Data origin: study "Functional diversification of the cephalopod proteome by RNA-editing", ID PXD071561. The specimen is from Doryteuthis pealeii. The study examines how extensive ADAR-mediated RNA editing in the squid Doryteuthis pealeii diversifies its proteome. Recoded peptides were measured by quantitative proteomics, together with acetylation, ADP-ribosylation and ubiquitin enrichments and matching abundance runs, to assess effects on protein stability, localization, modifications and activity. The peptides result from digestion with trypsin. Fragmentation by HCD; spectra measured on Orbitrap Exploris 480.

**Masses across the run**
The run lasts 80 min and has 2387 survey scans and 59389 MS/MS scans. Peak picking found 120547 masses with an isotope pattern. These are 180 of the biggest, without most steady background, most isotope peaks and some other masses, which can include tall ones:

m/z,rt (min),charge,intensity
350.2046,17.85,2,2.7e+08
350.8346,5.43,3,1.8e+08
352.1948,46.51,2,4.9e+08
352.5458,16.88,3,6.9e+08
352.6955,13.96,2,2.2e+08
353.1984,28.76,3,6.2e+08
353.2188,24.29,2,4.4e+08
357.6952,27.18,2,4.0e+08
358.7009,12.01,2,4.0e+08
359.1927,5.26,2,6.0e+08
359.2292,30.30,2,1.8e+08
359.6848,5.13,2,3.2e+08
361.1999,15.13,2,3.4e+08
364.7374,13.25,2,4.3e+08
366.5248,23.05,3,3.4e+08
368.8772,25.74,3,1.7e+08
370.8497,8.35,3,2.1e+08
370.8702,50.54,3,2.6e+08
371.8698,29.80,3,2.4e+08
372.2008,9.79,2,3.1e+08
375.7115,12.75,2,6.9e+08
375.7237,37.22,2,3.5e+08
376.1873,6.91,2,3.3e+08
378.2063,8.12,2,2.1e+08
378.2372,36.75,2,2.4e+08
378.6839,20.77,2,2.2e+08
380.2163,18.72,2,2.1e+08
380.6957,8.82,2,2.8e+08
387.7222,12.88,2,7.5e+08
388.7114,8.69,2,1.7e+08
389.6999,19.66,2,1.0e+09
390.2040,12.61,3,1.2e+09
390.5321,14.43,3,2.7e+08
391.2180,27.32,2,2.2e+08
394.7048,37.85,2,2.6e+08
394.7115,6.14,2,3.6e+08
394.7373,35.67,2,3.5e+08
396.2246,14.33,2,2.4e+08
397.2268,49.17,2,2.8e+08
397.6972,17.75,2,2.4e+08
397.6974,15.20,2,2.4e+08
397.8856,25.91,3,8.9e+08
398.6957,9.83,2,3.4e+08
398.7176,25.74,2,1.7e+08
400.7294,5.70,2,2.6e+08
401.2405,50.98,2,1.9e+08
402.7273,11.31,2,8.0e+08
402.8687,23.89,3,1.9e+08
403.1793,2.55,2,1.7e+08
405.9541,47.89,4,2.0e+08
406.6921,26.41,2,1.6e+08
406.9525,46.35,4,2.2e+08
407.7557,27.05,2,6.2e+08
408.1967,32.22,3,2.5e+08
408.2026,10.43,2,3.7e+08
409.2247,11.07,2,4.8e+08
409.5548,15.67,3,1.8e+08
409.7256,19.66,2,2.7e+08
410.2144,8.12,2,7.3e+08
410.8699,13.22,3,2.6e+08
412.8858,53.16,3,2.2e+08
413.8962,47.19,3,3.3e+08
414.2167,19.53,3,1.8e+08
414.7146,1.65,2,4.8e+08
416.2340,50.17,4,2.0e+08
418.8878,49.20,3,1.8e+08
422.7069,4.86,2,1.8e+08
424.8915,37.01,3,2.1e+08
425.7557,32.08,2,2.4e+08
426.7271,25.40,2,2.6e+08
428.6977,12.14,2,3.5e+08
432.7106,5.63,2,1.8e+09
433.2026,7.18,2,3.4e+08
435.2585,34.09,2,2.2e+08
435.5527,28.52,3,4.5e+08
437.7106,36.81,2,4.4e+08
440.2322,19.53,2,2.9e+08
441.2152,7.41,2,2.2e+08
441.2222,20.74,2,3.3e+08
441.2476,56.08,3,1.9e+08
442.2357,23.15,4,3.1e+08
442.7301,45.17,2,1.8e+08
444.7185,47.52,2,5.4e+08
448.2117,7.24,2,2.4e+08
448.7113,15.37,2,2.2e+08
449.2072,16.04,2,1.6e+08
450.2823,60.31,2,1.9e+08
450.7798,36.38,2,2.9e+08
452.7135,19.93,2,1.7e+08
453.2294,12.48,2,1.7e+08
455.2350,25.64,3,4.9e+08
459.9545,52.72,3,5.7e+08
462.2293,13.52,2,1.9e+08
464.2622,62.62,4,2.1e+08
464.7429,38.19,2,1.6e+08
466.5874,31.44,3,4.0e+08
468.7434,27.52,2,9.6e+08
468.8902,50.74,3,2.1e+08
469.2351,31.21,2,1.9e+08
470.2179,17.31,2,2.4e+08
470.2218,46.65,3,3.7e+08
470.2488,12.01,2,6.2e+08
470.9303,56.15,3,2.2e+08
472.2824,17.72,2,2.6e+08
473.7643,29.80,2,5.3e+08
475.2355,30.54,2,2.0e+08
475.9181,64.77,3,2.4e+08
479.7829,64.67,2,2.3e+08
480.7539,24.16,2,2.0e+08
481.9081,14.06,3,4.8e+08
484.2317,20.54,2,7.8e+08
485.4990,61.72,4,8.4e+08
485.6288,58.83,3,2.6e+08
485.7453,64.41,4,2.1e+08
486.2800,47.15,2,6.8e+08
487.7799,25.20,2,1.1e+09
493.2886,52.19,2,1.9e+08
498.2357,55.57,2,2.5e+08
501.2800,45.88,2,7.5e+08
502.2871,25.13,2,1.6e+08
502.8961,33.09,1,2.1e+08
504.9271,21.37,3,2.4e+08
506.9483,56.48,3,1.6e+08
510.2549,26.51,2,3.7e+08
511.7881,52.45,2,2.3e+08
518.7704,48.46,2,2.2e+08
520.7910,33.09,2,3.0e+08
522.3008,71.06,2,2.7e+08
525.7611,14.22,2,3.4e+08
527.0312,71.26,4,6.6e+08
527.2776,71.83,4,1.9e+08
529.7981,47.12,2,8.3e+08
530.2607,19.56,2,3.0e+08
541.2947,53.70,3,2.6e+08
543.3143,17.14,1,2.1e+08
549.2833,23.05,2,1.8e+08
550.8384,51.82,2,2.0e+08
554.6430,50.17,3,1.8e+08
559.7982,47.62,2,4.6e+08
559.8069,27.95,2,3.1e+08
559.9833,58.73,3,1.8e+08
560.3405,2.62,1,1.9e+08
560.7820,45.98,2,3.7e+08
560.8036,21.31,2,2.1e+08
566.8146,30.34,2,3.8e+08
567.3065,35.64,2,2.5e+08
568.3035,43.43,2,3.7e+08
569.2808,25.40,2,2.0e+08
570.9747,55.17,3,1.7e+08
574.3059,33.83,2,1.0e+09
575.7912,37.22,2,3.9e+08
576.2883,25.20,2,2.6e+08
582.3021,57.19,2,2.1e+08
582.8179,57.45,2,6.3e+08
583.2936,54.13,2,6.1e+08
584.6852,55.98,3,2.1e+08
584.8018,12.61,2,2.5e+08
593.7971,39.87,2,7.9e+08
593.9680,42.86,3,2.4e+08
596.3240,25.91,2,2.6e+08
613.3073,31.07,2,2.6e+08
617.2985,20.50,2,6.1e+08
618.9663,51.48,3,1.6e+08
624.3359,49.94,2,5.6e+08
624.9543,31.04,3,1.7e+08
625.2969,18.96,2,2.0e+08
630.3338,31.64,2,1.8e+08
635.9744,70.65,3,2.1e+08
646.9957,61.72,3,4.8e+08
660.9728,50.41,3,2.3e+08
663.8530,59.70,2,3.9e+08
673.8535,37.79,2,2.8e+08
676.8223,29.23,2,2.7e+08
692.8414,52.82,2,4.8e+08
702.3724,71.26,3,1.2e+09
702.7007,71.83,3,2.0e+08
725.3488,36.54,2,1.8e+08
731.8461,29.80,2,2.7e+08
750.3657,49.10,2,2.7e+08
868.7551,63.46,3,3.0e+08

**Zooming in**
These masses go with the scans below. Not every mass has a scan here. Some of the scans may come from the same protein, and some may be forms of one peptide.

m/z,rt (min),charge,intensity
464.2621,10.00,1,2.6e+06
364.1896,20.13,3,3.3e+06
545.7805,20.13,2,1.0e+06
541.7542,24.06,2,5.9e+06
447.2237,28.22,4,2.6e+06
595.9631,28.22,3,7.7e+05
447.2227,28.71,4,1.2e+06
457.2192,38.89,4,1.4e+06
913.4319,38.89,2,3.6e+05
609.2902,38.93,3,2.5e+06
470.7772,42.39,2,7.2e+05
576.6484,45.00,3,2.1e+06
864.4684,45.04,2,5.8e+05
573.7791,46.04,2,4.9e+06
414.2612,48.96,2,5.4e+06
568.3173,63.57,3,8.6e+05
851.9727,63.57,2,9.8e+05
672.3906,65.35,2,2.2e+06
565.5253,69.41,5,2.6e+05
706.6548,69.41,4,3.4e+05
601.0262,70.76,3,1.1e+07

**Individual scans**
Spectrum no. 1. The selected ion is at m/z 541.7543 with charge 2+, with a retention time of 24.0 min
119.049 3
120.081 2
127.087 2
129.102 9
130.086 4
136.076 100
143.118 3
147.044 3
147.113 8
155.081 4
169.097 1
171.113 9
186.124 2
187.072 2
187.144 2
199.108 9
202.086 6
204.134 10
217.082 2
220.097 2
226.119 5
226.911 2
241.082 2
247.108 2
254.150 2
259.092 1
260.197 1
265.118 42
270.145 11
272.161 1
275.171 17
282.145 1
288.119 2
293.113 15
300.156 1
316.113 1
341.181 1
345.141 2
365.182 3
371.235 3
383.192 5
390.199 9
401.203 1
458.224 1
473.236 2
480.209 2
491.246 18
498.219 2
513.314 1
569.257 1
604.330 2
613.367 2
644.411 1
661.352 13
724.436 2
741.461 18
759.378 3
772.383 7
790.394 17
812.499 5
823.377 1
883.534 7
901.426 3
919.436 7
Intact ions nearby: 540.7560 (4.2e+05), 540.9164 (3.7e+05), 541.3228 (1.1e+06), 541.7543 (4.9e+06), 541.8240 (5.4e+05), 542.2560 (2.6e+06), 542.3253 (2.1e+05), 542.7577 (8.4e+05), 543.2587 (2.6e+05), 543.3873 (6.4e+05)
Peaks accounted for: y1 = 147.113, y2 = 204.134, y3 = 275.171, y4 = 390.199, y5 = 491.246, y6 = 604.330, y7 = 661.352, y8 = 790.394, y9 = 919.436, b2 = 293.113, y1-H2O = 129.102, y1-NH3 = 130.086, y2-H2O = 186.124, y5-H2O = 473.236, y8-H2O = 772.383, y9-H2O = 901.426, a2 = 265.118, GI-CO internal = 143.118, GI internal = 171.113, EG internal = 187.072, TD internal = 217.082, EE-H2O internal = 241.082, GIT-H2O internal = 254.150, EE internal = 259.092, GIT internal = 272.161, EGI-H2O internal = 282.145, TDA internal = 288.119, EGI internal = 300.156, EEG internal = 316.113, TDAG internal = 345.141, EGIT internal = 401.203, Imm-Y = 136.076
Possible sequences: {"YEEGITDAGK": "99%"}
Protein: Myosin heavy chain V (MyoV, Q9U487, Doryteuthis pealeii)

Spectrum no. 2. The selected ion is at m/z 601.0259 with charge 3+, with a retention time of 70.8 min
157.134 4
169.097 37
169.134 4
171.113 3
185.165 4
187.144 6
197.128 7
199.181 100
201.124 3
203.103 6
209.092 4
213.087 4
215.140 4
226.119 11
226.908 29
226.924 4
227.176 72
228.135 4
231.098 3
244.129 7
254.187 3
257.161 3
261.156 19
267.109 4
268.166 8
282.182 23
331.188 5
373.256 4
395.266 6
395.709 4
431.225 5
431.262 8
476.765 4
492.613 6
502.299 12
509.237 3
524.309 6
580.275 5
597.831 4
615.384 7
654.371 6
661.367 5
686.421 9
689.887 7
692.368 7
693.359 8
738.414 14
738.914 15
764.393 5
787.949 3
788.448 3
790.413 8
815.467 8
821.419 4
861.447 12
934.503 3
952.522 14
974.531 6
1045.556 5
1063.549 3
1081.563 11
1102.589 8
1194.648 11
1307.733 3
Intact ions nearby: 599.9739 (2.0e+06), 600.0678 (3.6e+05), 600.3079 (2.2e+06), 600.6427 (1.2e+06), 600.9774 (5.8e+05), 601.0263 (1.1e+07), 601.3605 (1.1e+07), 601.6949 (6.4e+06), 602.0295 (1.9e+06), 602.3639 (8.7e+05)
Peaks accounted for: y2 = 261.156, y4 = 431.262, y5 = 502.299, y6 = 615.384, y7 = 686.421, y8 = 815.467, y9 = 952.522, y9²⁺ = 476.765, y10 = 1081.563, y11 = 1194.648, y11²⁺ = 597.831, y12 = 1307.733, y12²⁺ = 654.371, y13²⁺ = 689.887, y14²⁺ = 738.414, y14³⁺ = 492.613, y15²⁺ = 787.949, b2 = 227.176, y2-NH3 = 244.129, y9-H2O = 934.503, y10-H2O = 1063.549, a2 = 199.181, PA internal = 169.097, VP-CO internal = 169.134, GL internal = 171.113, VP internal = 197.128, LN internal = 228.135, EH internal = 267.109, VPA internal = 268.166, PAI internal = 282.182, PAIL internal = 395.266, LEHE internal = 509.237, PAILE internal = 524.309, PAILEH internal = 661.367, y14²⁺ iso1 = 738.914, y15²⁺ iso1 = 788.448
Possible sequences: {"LIVPAILEHEAIAGLNK": "99%"}
Protein: Myosin heavy chain V (MyoV, Q9U487, Doryteuthis pealeii)

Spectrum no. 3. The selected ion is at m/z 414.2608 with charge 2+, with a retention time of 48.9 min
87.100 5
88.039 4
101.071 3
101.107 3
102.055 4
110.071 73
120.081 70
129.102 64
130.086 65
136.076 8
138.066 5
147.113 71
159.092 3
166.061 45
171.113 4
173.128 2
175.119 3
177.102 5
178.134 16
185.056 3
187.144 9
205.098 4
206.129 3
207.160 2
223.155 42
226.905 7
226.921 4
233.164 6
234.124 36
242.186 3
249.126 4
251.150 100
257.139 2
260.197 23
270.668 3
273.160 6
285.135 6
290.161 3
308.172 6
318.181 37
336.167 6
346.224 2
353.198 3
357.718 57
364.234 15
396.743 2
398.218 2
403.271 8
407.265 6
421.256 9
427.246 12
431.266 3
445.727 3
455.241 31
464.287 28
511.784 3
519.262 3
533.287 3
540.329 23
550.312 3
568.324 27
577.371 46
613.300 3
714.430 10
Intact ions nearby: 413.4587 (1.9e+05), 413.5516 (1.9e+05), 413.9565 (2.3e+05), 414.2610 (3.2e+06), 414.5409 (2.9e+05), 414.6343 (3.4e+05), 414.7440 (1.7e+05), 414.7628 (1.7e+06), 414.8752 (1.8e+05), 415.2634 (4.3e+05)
Peaks accounted for: y1 = 147.113, y2 = 260.197, y3 = 407.265, y4 = 464.287, y5 = 577.371, y6 = 714.430, y6²⁺ = 357.718, b2 = 251.150, b3 = 364.234, b4 = 421.256, b5 = 568.324, y1-H2O = 129.102, y1-NH3 = 130.086, y2-H2O = 242.186, b3-H2O = 346.224, b5-H2O = 550.312, a2 = 223.155, a5 = 540.329, LG internal = 171.113, GF-CO internal = 177.102, GF internal = 205.098, HLG internal = 308.172, LGF internal = 318.181, LGFI internal = 431.266, HLGF internal = 455.241, Imm-K = 101.107, Imm-H = 110.071, Imm-F = 120.081
Possible sequences: {"LHLGFIK": "99%"}
Protein: Myosin heavy chain V (MyoV, Q9U487, Doryteuthis pealeii)

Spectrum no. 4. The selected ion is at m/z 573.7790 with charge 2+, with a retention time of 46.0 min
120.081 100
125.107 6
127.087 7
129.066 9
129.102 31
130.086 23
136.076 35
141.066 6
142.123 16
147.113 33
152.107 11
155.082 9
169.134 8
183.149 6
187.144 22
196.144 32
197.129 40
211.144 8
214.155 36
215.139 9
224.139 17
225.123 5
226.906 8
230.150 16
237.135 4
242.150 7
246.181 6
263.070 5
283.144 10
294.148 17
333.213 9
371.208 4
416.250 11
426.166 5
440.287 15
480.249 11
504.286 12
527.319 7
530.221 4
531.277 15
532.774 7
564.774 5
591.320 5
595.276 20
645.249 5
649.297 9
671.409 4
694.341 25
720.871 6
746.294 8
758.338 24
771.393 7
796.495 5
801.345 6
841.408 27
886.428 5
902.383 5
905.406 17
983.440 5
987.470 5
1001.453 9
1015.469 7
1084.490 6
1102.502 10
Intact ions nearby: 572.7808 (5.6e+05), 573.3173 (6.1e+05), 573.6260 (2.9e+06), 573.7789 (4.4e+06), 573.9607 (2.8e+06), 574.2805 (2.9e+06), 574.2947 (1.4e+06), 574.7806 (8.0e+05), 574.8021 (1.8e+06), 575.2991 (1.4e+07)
Peaks accounted for: y1 = 147.113, y2 = 246.181, y3 = 333.213, y4 = 480.249, y5 = 595.276, y6 = 758.338, y7 = 905.406, b2 = 242.150, y1-H2O = 129.102, y1-NH3 = 130.086, y4-CH4SO = 416.250, y5-CH4SO = 531.277, y6-CH4SO = 694.341, y7-CH4SO = 841.408, b2-H2O = 224.139, b2-NH3 = 225.123, b3-H2O = 371.208, b5-H2O = 649.297, a2 = 214.155, precursor-H2O²⁺ = 564.774, DM(ox) internal = 263.070, FYD internal = 426.166, Imm-F = 120.081, Imm-Y = 136.076
Possible sequences: {"QLFYDM(ox)SVK": "99%"}
Protein: Myosin heavy chain V (MyoV, Q9U487, Doryteuthis pealeii)

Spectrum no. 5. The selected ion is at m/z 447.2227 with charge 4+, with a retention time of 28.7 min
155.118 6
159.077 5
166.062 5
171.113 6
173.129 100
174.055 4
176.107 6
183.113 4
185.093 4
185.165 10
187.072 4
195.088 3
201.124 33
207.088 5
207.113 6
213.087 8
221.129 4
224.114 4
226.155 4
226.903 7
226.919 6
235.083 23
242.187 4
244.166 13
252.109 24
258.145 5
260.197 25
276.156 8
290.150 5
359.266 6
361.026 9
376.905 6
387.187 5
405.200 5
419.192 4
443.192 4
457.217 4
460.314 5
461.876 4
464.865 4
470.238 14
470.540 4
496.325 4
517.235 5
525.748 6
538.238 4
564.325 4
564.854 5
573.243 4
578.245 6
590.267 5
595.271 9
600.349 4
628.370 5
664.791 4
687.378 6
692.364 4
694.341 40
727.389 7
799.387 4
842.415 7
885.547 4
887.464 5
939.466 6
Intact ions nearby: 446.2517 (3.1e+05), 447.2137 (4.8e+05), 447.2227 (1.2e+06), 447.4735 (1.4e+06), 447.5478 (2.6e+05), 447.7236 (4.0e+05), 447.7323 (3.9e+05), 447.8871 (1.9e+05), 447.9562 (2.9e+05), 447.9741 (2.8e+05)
Peaks accounted for: y2 = 260.197, y3 = 359.266, y4 = 460.314, b2 = 252.109, b7²⁺ = 457.217, b8²⁺ = 525.748, b9²⁺ = 590.267, y2-H2O = 242.187, b2-NH3 = 235.083, b8-NH3²⁺ = 517.235, a2 = 224.114
Possible sequences: {"NHYDNLRHEM(ox)TVLK": "99%"}
Protein: Myosin heavy chain V (MyoV, Q9U487, Doryteuthis pealeii)

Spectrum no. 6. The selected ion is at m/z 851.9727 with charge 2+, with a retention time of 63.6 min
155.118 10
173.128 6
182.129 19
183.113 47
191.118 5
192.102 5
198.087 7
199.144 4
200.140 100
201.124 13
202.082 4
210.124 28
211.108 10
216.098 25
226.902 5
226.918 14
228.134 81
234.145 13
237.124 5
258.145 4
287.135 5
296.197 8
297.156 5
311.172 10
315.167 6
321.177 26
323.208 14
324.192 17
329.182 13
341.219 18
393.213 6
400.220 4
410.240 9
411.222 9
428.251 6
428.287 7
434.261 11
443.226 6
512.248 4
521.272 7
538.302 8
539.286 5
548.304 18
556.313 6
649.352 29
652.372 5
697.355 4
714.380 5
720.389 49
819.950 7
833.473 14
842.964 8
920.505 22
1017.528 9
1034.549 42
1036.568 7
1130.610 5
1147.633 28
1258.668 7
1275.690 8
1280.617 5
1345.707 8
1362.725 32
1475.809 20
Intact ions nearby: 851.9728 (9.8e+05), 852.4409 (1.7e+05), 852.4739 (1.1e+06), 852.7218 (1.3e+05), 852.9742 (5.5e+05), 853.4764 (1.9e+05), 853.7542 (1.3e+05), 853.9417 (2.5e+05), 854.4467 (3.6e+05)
Peaks accounted for: y2 = 234.145, y3 = 321.177, y4 = 434.261, y5 = 548.304, y6 = 649.352, y7 = 720.389, y8 = 833.473, y9 = 920.505, y10 = 1034.549, y11 = 1147.633, y12 = 1275.690, y13 = 1362.725, y14 = 1475.809, b2 = 228.134, b3 = 341.219, b4 = 428.251, b5 = 556.313, y10-NH3 = 1017.528, y11-NH3 = 1130.610, y12-NH3 = 1258.668, y13-NH3 = 1345.707, b2-H2O = 210.124, b2-NH3 = 211.108, b3-H2O = 323.208, b3-NH3 = 324.192, b4-H2O = 410.240, b4-NH3 = 411.222, b5-H2O = 538.302, b5-NH3 = 539.286, b6-NH3 = 652.372, a2 = 200.140, precursor-H2O²⁺ = 842.964, IS-CO internal = 173.128, IS-H2O internal = 183.113, SQ-H2O internal = 198.087, IS internal = 201.124, NS internal = 202.082, SQ internal = 216.098, ATN internal = 287.135, LNS-H2O internal = 297.156, ISQ-H2O internal = 311.172, LNS internal = 315.167, ISQ internal = 329.182, IATN internal = 400.220, SQLN internal = 443.226
Possible sequences: {"QVISQLNSIATNLSSK": "99%"}
Protein: Myosin heavy chain V (MyoV, Q9U487, Doryteuthis pealeii)

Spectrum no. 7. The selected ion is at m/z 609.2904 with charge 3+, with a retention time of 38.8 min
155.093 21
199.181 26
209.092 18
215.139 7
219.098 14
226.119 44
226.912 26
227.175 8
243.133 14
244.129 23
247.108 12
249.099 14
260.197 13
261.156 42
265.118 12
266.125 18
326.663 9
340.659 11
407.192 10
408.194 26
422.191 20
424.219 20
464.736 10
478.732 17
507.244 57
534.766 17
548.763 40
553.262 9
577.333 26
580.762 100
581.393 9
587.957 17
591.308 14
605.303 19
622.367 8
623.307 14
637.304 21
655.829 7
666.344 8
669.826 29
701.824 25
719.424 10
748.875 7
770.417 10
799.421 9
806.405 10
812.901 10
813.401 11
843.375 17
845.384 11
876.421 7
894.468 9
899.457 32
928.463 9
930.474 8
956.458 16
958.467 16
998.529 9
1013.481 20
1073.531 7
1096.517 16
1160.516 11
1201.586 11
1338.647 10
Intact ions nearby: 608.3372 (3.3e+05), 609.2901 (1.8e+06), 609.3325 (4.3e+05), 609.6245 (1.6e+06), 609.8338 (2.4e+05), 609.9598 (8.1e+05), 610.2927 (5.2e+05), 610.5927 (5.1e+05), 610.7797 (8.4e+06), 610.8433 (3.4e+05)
Peaks accounted for: y2 = 261.156, y3 = 424.219, y4 = 553.262, y5 = 666.344, y6²⁺ = 407.192, b2 = 266.125, b5²⁺ = 340.659, b6 = 843.375, b6²⁺ = 422.191, b7 = 956.458, b7²⁺ = 478.732, b8 = 1013.481, b8²⁺ = 507.244, b9 = 1160.516, b9²⁺ = 580.762, b10²⁺ = 637.304, b11²⁺ = 701.824, y2-NH3 = 244.129, y7-CH4SO = 806.405, b2-NH3 = 249.099, b9-CH4SO = 1096.517, b11-CH4SO = 1338.647, a7 = 928.463, precursor-CH4SO³⁺ = 587.957, LE-CO internal = 215.139, LE internal = 243.133
Possible sequences: {"HQEREYLGM(ox)LEYNK": "99%"}
Protein: Myosin heavy chain V (MyoV, Q9U487, Doryteuthis pealeii)

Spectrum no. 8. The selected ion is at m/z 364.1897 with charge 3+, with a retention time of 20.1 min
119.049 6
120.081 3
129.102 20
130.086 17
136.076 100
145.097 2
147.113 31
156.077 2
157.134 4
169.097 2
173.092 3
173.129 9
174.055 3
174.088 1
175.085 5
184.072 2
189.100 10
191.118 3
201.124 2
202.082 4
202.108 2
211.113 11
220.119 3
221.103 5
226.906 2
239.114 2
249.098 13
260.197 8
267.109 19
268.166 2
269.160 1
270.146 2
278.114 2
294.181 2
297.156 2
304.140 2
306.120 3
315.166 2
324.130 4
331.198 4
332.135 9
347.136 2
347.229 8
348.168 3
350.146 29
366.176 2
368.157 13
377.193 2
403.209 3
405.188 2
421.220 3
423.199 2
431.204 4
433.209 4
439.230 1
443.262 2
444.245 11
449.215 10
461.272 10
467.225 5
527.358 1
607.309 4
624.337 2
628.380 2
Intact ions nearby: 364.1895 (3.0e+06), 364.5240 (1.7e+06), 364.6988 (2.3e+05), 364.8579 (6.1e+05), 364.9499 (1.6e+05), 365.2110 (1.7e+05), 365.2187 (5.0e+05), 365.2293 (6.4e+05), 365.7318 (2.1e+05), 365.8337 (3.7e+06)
Peaks accounted for: y1 = 147.113, y2 = 260.197, y3 = 347.229, y4 = 461.272, y5 = 624.337, b2 = 267.109, b3 = 368.157, b4 = 467.225, y1-H2O = 129.102, y1-NH3 = 130.086, y4-H2O = 443.262, y4-NH3 = 444.245, y5-NH3 = 607.309, b2-H2O = 249.098, b3-H2O = 350.146, b4-H2O = 449.215, a2 = 239.114, a4 = 439.230, TV-CO internal = 173.129, NS-CO internal = 174.088, NS-H2O internal = 184.072, TV internal = 201.124, NS internal = 202.082, YN internal = 278.114, NSL-H2O internal = 297.156, NSL internal = 315.166, Imm-Y = 136.076
Possible sequences: {"EHTVYNSLK": "99%"}
Protein: Myosin heavy chain V (MyoV, Q9U487, Doryteuthis pealeii)

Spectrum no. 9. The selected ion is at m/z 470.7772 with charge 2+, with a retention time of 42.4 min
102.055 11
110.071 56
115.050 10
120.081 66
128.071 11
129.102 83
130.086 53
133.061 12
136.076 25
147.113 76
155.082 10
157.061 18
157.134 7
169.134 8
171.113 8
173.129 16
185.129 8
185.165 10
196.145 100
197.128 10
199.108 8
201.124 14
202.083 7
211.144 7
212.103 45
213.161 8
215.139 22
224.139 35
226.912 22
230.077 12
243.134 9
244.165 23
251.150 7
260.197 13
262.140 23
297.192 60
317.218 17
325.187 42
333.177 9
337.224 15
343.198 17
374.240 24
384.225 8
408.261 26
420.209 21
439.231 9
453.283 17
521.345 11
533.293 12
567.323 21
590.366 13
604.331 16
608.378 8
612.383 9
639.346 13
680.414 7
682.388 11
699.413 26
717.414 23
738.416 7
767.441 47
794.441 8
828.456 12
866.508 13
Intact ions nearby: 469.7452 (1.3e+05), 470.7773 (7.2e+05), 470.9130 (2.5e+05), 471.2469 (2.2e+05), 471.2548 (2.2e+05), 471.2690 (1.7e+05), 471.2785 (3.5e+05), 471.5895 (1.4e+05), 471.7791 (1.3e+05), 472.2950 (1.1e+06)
Peaks accounted for: nothing assigned
Possible sequences: none found

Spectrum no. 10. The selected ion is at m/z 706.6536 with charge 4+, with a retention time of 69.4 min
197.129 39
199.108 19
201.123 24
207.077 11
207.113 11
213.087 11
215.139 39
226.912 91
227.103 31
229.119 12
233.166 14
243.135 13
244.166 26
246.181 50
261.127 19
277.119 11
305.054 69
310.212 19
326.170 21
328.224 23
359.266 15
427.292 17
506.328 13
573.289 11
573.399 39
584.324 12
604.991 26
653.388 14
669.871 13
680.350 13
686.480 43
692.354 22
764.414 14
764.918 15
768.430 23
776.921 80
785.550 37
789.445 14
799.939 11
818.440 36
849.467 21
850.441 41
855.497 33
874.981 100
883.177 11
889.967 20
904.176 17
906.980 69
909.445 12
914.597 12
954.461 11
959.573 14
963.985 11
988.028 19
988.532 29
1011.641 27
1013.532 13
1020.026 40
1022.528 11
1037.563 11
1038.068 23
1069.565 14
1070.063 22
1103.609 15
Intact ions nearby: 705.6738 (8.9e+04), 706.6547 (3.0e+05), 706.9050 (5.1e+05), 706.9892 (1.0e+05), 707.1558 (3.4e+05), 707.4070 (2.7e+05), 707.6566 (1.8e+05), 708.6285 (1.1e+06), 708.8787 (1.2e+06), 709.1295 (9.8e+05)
Peaks accounted for: y2 = 246.181, y3 = 359.266, y5 = 573.399, y6 = 686.480, y7 = 785.550, y8 = 914.597, y9 = 1011.641, y9²⁺ = 506.328, y23³⁺ = 904.176, b2 = 261.127, b12²⁺ = 764.414, b13²⁺ = 799.939, b14²⁺ = 849.467, b15²⁺ = 906.980, b15³⁺ = 604.991, b17²⁺ = 1020.026, b17³⁺ = 680.350, b18²⁺ = 1069.565, b2-CH4SO = 197.129, ITL-H2O internal = 310.212, PEV internal = 326.170, ITL internal = 328.224, VITL internal = 427.292, PEVITL internal = 653.388, b12²⁺ iso1 = 764.918, b18²⁺ iso1 = 1070.063
Possible sequences: {"IM(ox)SQYLRVLRNHAVDPEVITLIVK": "99%"}
Protein: Myosin heavy chain V (MyoV, Q9U487, Doryteuthis pealeii)

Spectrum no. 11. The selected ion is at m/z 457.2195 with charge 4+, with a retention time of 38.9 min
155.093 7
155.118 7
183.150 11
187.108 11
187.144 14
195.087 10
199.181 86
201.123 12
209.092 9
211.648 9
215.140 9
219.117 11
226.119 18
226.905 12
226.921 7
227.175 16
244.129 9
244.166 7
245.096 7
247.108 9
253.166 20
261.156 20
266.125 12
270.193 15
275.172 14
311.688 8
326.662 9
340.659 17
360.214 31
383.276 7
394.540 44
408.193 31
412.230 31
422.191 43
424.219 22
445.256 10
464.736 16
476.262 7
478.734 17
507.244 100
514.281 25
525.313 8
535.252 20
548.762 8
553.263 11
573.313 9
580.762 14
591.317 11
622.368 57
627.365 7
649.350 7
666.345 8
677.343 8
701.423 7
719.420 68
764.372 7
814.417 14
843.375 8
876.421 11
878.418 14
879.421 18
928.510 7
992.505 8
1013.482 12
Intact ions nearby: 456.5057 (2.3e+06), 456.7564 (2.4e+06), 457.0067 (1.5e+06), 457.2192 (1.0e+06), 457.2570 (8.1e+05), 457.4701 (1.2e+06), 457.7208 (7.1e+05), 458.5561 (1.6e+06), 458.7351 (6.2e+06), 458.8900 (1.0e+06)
Same neutral mass as scan 7, in a different charge state and at about the same time. Shared peaks include scan 7's b7²⁺, b8, b8²⁺, b9²⁺, y2, y3, y4 and y5.
Peaks accounted for: y2 = 261.156, y3 = 424.219, y4 = 553.263, y5 = 666.345, b2 = 266.125, b5²⁺ = 340.659, b6 = 843.375, b6²⁺ = 422.191, b7²⁺ = 478.734, b8 = 1013.482, b8²⁺ = 507.244, b9²⁺ = 580.762, y2-NH3 = 244.129, y4-H2O = 535.252
Possible sequences: {"HQEREYLGM(ox)LEYNK": "99%"}
Protein: Myosin heavy chain V (MyoV, Q9U487, Doryteuthis pealeii)

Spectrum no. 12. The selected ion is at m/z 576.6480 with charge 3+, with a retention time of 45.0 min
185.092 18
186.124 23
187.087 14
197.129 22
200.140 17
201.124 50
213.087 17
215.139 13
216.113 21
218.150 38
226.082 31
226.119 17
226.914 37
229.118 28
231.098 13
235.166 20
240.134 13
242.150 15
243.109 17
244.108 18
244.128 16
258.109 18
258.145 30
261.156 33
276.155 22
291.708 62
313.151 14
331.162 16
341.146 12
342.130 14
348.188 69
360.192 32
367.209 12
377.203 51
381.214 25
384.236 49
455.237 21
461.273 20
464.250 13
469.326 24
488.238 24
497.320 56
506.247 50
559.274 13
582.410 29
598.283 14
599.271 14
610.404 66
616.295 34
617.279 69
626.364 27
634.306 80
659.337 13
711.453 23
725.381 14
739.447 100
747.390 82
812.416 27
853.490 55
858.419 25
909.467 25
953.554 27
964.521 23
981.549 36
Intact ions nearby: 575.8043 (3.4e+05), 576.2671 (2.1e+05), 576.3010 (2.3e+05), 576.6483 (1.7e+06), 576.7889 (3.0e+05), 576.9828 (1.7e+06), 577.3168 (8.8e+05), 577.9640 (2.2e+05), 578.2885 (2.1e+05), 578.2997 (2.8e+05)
Peaks accounted for: y2 = 276.155, y3 = 377.203, y4 = 506.247, y5 = 634.306, y6 = 747.390, b3 = 384.236, b4 = 497.320, b5 = 610.404, b6 = 739.447, b7 = 853.490, b8 = 981.549, y2-H2O = 258.145, y4-H2O = 488.238, y5-H2O = 616.295, y5-NH3 = 617.279, y7-NH3 = 858.419, b3-NH3 = 367.209, b8-NH3 = 964.521, a2 = 200.140, a4 = 469.326, a5 = 582.410, a6 = 711.453, a8 = 953.554, ET-H2O internal = 213.087, ET internal = 231.098, QL internal = 242.150, NQ internal = 243.109, QE internal = 258.109
Possible sequences: {"LNRLLENQLQETEK": "99%"}
Protein: Myosin heavy chain V (MyoV, Q9U487, Doryteuthis pealeii)

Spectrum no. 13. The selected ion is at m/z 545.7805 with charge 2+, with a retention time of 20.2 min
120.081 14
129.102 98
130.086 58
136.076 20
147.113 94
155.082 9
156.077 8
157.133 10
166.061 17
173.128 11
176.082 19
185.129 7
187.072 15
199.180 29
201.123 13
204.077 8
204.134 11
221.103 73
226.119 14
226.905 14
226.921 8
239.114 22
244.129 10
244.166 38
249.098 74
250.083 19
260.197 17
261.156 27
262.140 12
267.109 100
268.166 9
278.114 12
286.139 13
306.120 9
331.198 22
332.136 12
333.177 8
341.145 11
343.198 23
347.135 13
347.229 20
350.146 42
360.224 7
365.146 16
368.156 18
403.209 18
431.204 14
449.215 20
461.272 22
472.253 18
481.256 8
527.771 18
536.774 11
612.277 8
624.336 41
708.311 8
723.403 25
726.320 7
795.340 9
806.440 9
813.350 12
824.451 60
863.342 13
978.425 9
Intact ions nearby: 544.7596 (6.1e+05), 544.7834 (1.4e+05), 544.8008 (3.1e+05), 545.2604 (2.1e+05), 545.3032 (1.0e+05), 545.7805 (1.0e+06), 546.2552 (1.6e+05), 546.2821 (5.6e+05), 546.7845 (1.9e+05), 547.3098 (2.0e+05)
The same neutral mass as scan 8, in a different charge state and at about the same time. The peaks in common include scan 8's b2, b3, y1, y2, y3, y4 and y5.
Peaks accounted for: y1 = 147.113, y2 = 260.197, y3 = 347.229, y4 = 461.272, y5 = 624.336, y6 = 723.403, y7 = 824.451, y8²⁺ = 481.256, b2 = 267.109, b3 = 368.156, y1-H2O = 129.102, y1-NH3 = 130.086, y7-H2O = 806.440, y8-H2O²⁺ = 472.253, b2-H2O = 249.098, b3-H2O = 350.146, b4-H2O = 449.215, b5-H2O = 612.277, b6-H2O = 726.320, b7-H2O = 813.350, a2 = 239.114, precursor-H2O²⁺ = 536.774, TV-CO internal = 173.128, TV internal = 201.123, YN internal = 278.114, YNS-H2O internal = 347.135, YNS internal = 365.146, Imm-Y = 136.076
Possible sequences: {"EHTVYNSLK": "99%"}
Protein: Myosin heavy chain V (MyoV, Q9U487, Doryteuthis pealeii)

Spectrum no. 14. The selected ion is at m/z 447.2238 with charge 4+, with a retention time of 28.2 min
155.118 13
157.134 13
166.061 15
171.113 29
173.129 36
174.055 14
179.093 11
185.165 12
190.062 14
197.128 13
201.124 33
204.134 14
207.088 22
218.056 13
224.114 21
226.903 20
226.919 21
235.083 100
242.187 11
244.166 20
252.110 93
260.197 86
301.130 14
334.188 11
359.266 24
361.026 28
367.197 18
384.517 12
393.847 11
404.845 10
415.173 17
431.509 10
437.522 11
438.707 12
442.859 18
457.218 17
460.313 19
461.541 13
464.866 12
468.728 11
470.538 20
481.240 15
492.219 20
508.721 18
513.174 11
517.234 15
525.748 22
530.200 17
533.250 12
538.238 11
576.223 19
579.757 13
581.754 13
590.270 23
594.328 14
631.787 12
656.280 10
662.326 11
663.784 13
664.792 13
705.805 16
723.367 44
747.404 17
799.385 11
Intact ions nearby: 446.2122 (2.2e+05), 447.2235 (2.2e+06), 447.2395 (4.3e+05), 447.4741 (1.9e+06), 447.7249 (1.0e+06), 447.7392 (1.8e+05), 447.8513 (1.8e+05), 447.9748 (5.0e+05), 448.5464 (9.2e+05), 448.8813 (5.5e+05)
The same precursor as scan 5. The peaks in common include scan 5's b2, b7²⁺, b8²⁺, b9²⁺, y2, y3 and y4.
Peaks accounted for: y2 = 260.197, y3 = 359.266, y4 = 460.313, b2 = 252.110, b3 = 415.173, b4 = 530.200, b7²⁺ = 457.218, b8²⁺ = 525.748, b9²⁺ = 590.270, b9³⁺ = 393.847, b10²⁺ = 663.784, b10³⁺ = 442.859, y2-H2O = 242.187, b2-NH3 = 235.083, b4-NH3 = 513.174, b8-NH3²⁺ = 517.234, b9-NH3²⁺ = 581.754, a2 = 224.114, TV-CO internal = 173.129, TV internal = 201.124, HY internal = 301.130
Possible sequences: {"NHYDNLRHEM(ox)TVLK": "99%"}
Protein: Myosin heavy chain V (MyoV, Q9U487, Doryteuthis pealeii)

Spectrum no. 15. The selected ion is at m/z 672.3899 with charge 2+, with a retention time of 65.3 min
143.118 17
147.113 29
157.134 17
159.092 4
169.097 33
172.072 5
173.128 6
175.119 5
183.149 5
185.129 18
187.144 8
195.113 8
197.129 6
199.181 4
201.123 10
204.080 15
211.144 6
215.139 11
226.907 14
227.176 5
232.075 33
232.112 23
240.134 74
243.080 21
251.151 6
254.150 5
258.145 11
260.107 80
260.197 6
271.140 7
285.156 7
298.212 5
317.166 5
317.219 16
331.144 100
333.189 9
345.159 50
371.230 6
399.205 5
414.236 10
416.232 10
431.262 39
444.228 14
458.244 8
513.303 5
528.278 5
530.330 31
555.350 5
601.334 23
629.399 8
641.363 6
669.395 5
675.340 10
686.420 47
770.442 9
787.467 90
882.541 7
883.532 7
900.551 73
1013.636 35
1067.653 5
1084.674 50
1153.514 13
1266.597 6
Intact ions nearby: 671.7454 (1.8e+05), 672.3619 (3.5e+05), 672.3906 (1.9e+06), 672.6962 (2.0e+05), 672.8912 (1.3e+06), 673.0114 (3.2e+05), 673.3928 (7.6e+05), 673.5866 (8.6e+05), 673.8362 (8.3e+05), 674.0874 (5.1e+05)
Peaks accounted for: y1 = 147.113, y2 = 260.197, y3 = 317.219, y4 = 431.262, y5 = 530.330, y6 = 629.399, y7 = 686.420, y8 = 787.467, y9 = 900.551, y10 = 1013.636, y11 = 1084.674, b2 = 260.107, b3 = 331.144, b4 = 444.228, y4-NH3 = 414.236, y5-NH3 = 513.303, y7-NH3 = 669.395, y8-NH3 = 770.442, y9-H2O = 882.541, y9-NH3 = 883.532, y11-NH3 = 1067.653, a2 = 232.112, a4 = 416.232, AL-CO internal = 157.134, NG internal = 172.072, AL internal = 185.129, LT-CO internal = 187.144, LT-H2O internal = 197.129, LL-CO internal = 199.181, C(cam)A-CO internal = 204.080, LT internal = 215.139, LL internal = 227.176, C(cam)A internal = 232.075, TGV-H2O internal = 240.134, TGV internal = 258.145, VNG internal = 271.140, NGI internal = 285.156, ALL internal = 298.212, C(cam)AL internal = 345.159, LTGV internal = 371.230, C(cam)ALL internal = 458.244
Possible sequences: {"VC(cam)ALLTGVVNGIK": "99%"}
Protein: Myosin heavy chain V (MyoV, Q9U487, Doryteuthis pealeii)

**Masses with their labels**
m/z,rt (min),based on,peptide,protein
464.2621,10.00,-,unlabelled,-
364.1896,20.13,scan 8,EHTVYNSLK,MyoV
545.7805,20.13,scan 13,EHTVYNSLK,MyoV
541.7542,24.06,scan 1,YEEGITDAGK,MyoV
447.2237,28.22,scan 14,NHYDNLRHEM(ox)TVLK,MyoV
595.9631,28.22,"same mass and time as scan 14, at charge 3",NHYDNLRHEM(ox)TVLK,MyoV
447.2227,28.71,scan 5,NHYDNLRHEM(ox)TVLK,MyoV
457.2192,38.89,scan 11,HQEREYLGM(ox)LEYNK,MyoV
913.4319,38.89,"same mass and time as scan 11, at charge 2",HQEREYLGM(ox)LEYNK,MyoV
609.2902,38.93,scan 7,HQEREYLGM(ox)LEYNK,MyoV
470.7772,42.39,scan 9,unlabelled,-
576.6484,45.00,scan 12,LNRLLENQLQETEK,MyoV
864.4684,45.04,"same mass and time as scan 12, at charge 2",LNRLLENQLQETEK,MyoV
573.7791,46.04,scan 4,QLFYDM(ox)SVK,MyoV
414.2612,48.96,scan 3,LHLGFIK,MyoV
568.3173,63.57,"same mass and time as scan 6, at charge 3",QVISQLNSIATNLSSK,MyoV
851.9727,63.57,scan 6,QVISQLNSIATNLSSK,MyoV
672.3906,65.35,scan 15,VC(cam)ALLTGVVNGIK,MyoV
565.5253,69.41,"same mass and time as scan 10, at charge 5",IM(ox)SQYLRVLRNHAVDPEVITLIVK,MyoV
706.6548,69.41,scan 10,IM(ox)SQYLRVLRNHAVDPEVITLIVK,MyoV
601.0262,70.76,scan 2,LIVPAILEHEAIAGLNK,MyoV

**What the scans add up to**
- Scans 1, 2, 3, 4, 5, 6, 7, 8, 10, 11, 12, 13, 14 and 15: 11 peptides of Myosin heavy chain V (MyoV, Q9U487, Doryteuthis pealeii). These scans cover residues 1071-1084, 1208-1216, 1244-1253, 1316-1329, 1354-1369, 1464-1477, 1524-1536, 1619-1635, 1658-1690 and 1841-1847 of its 1849 residues.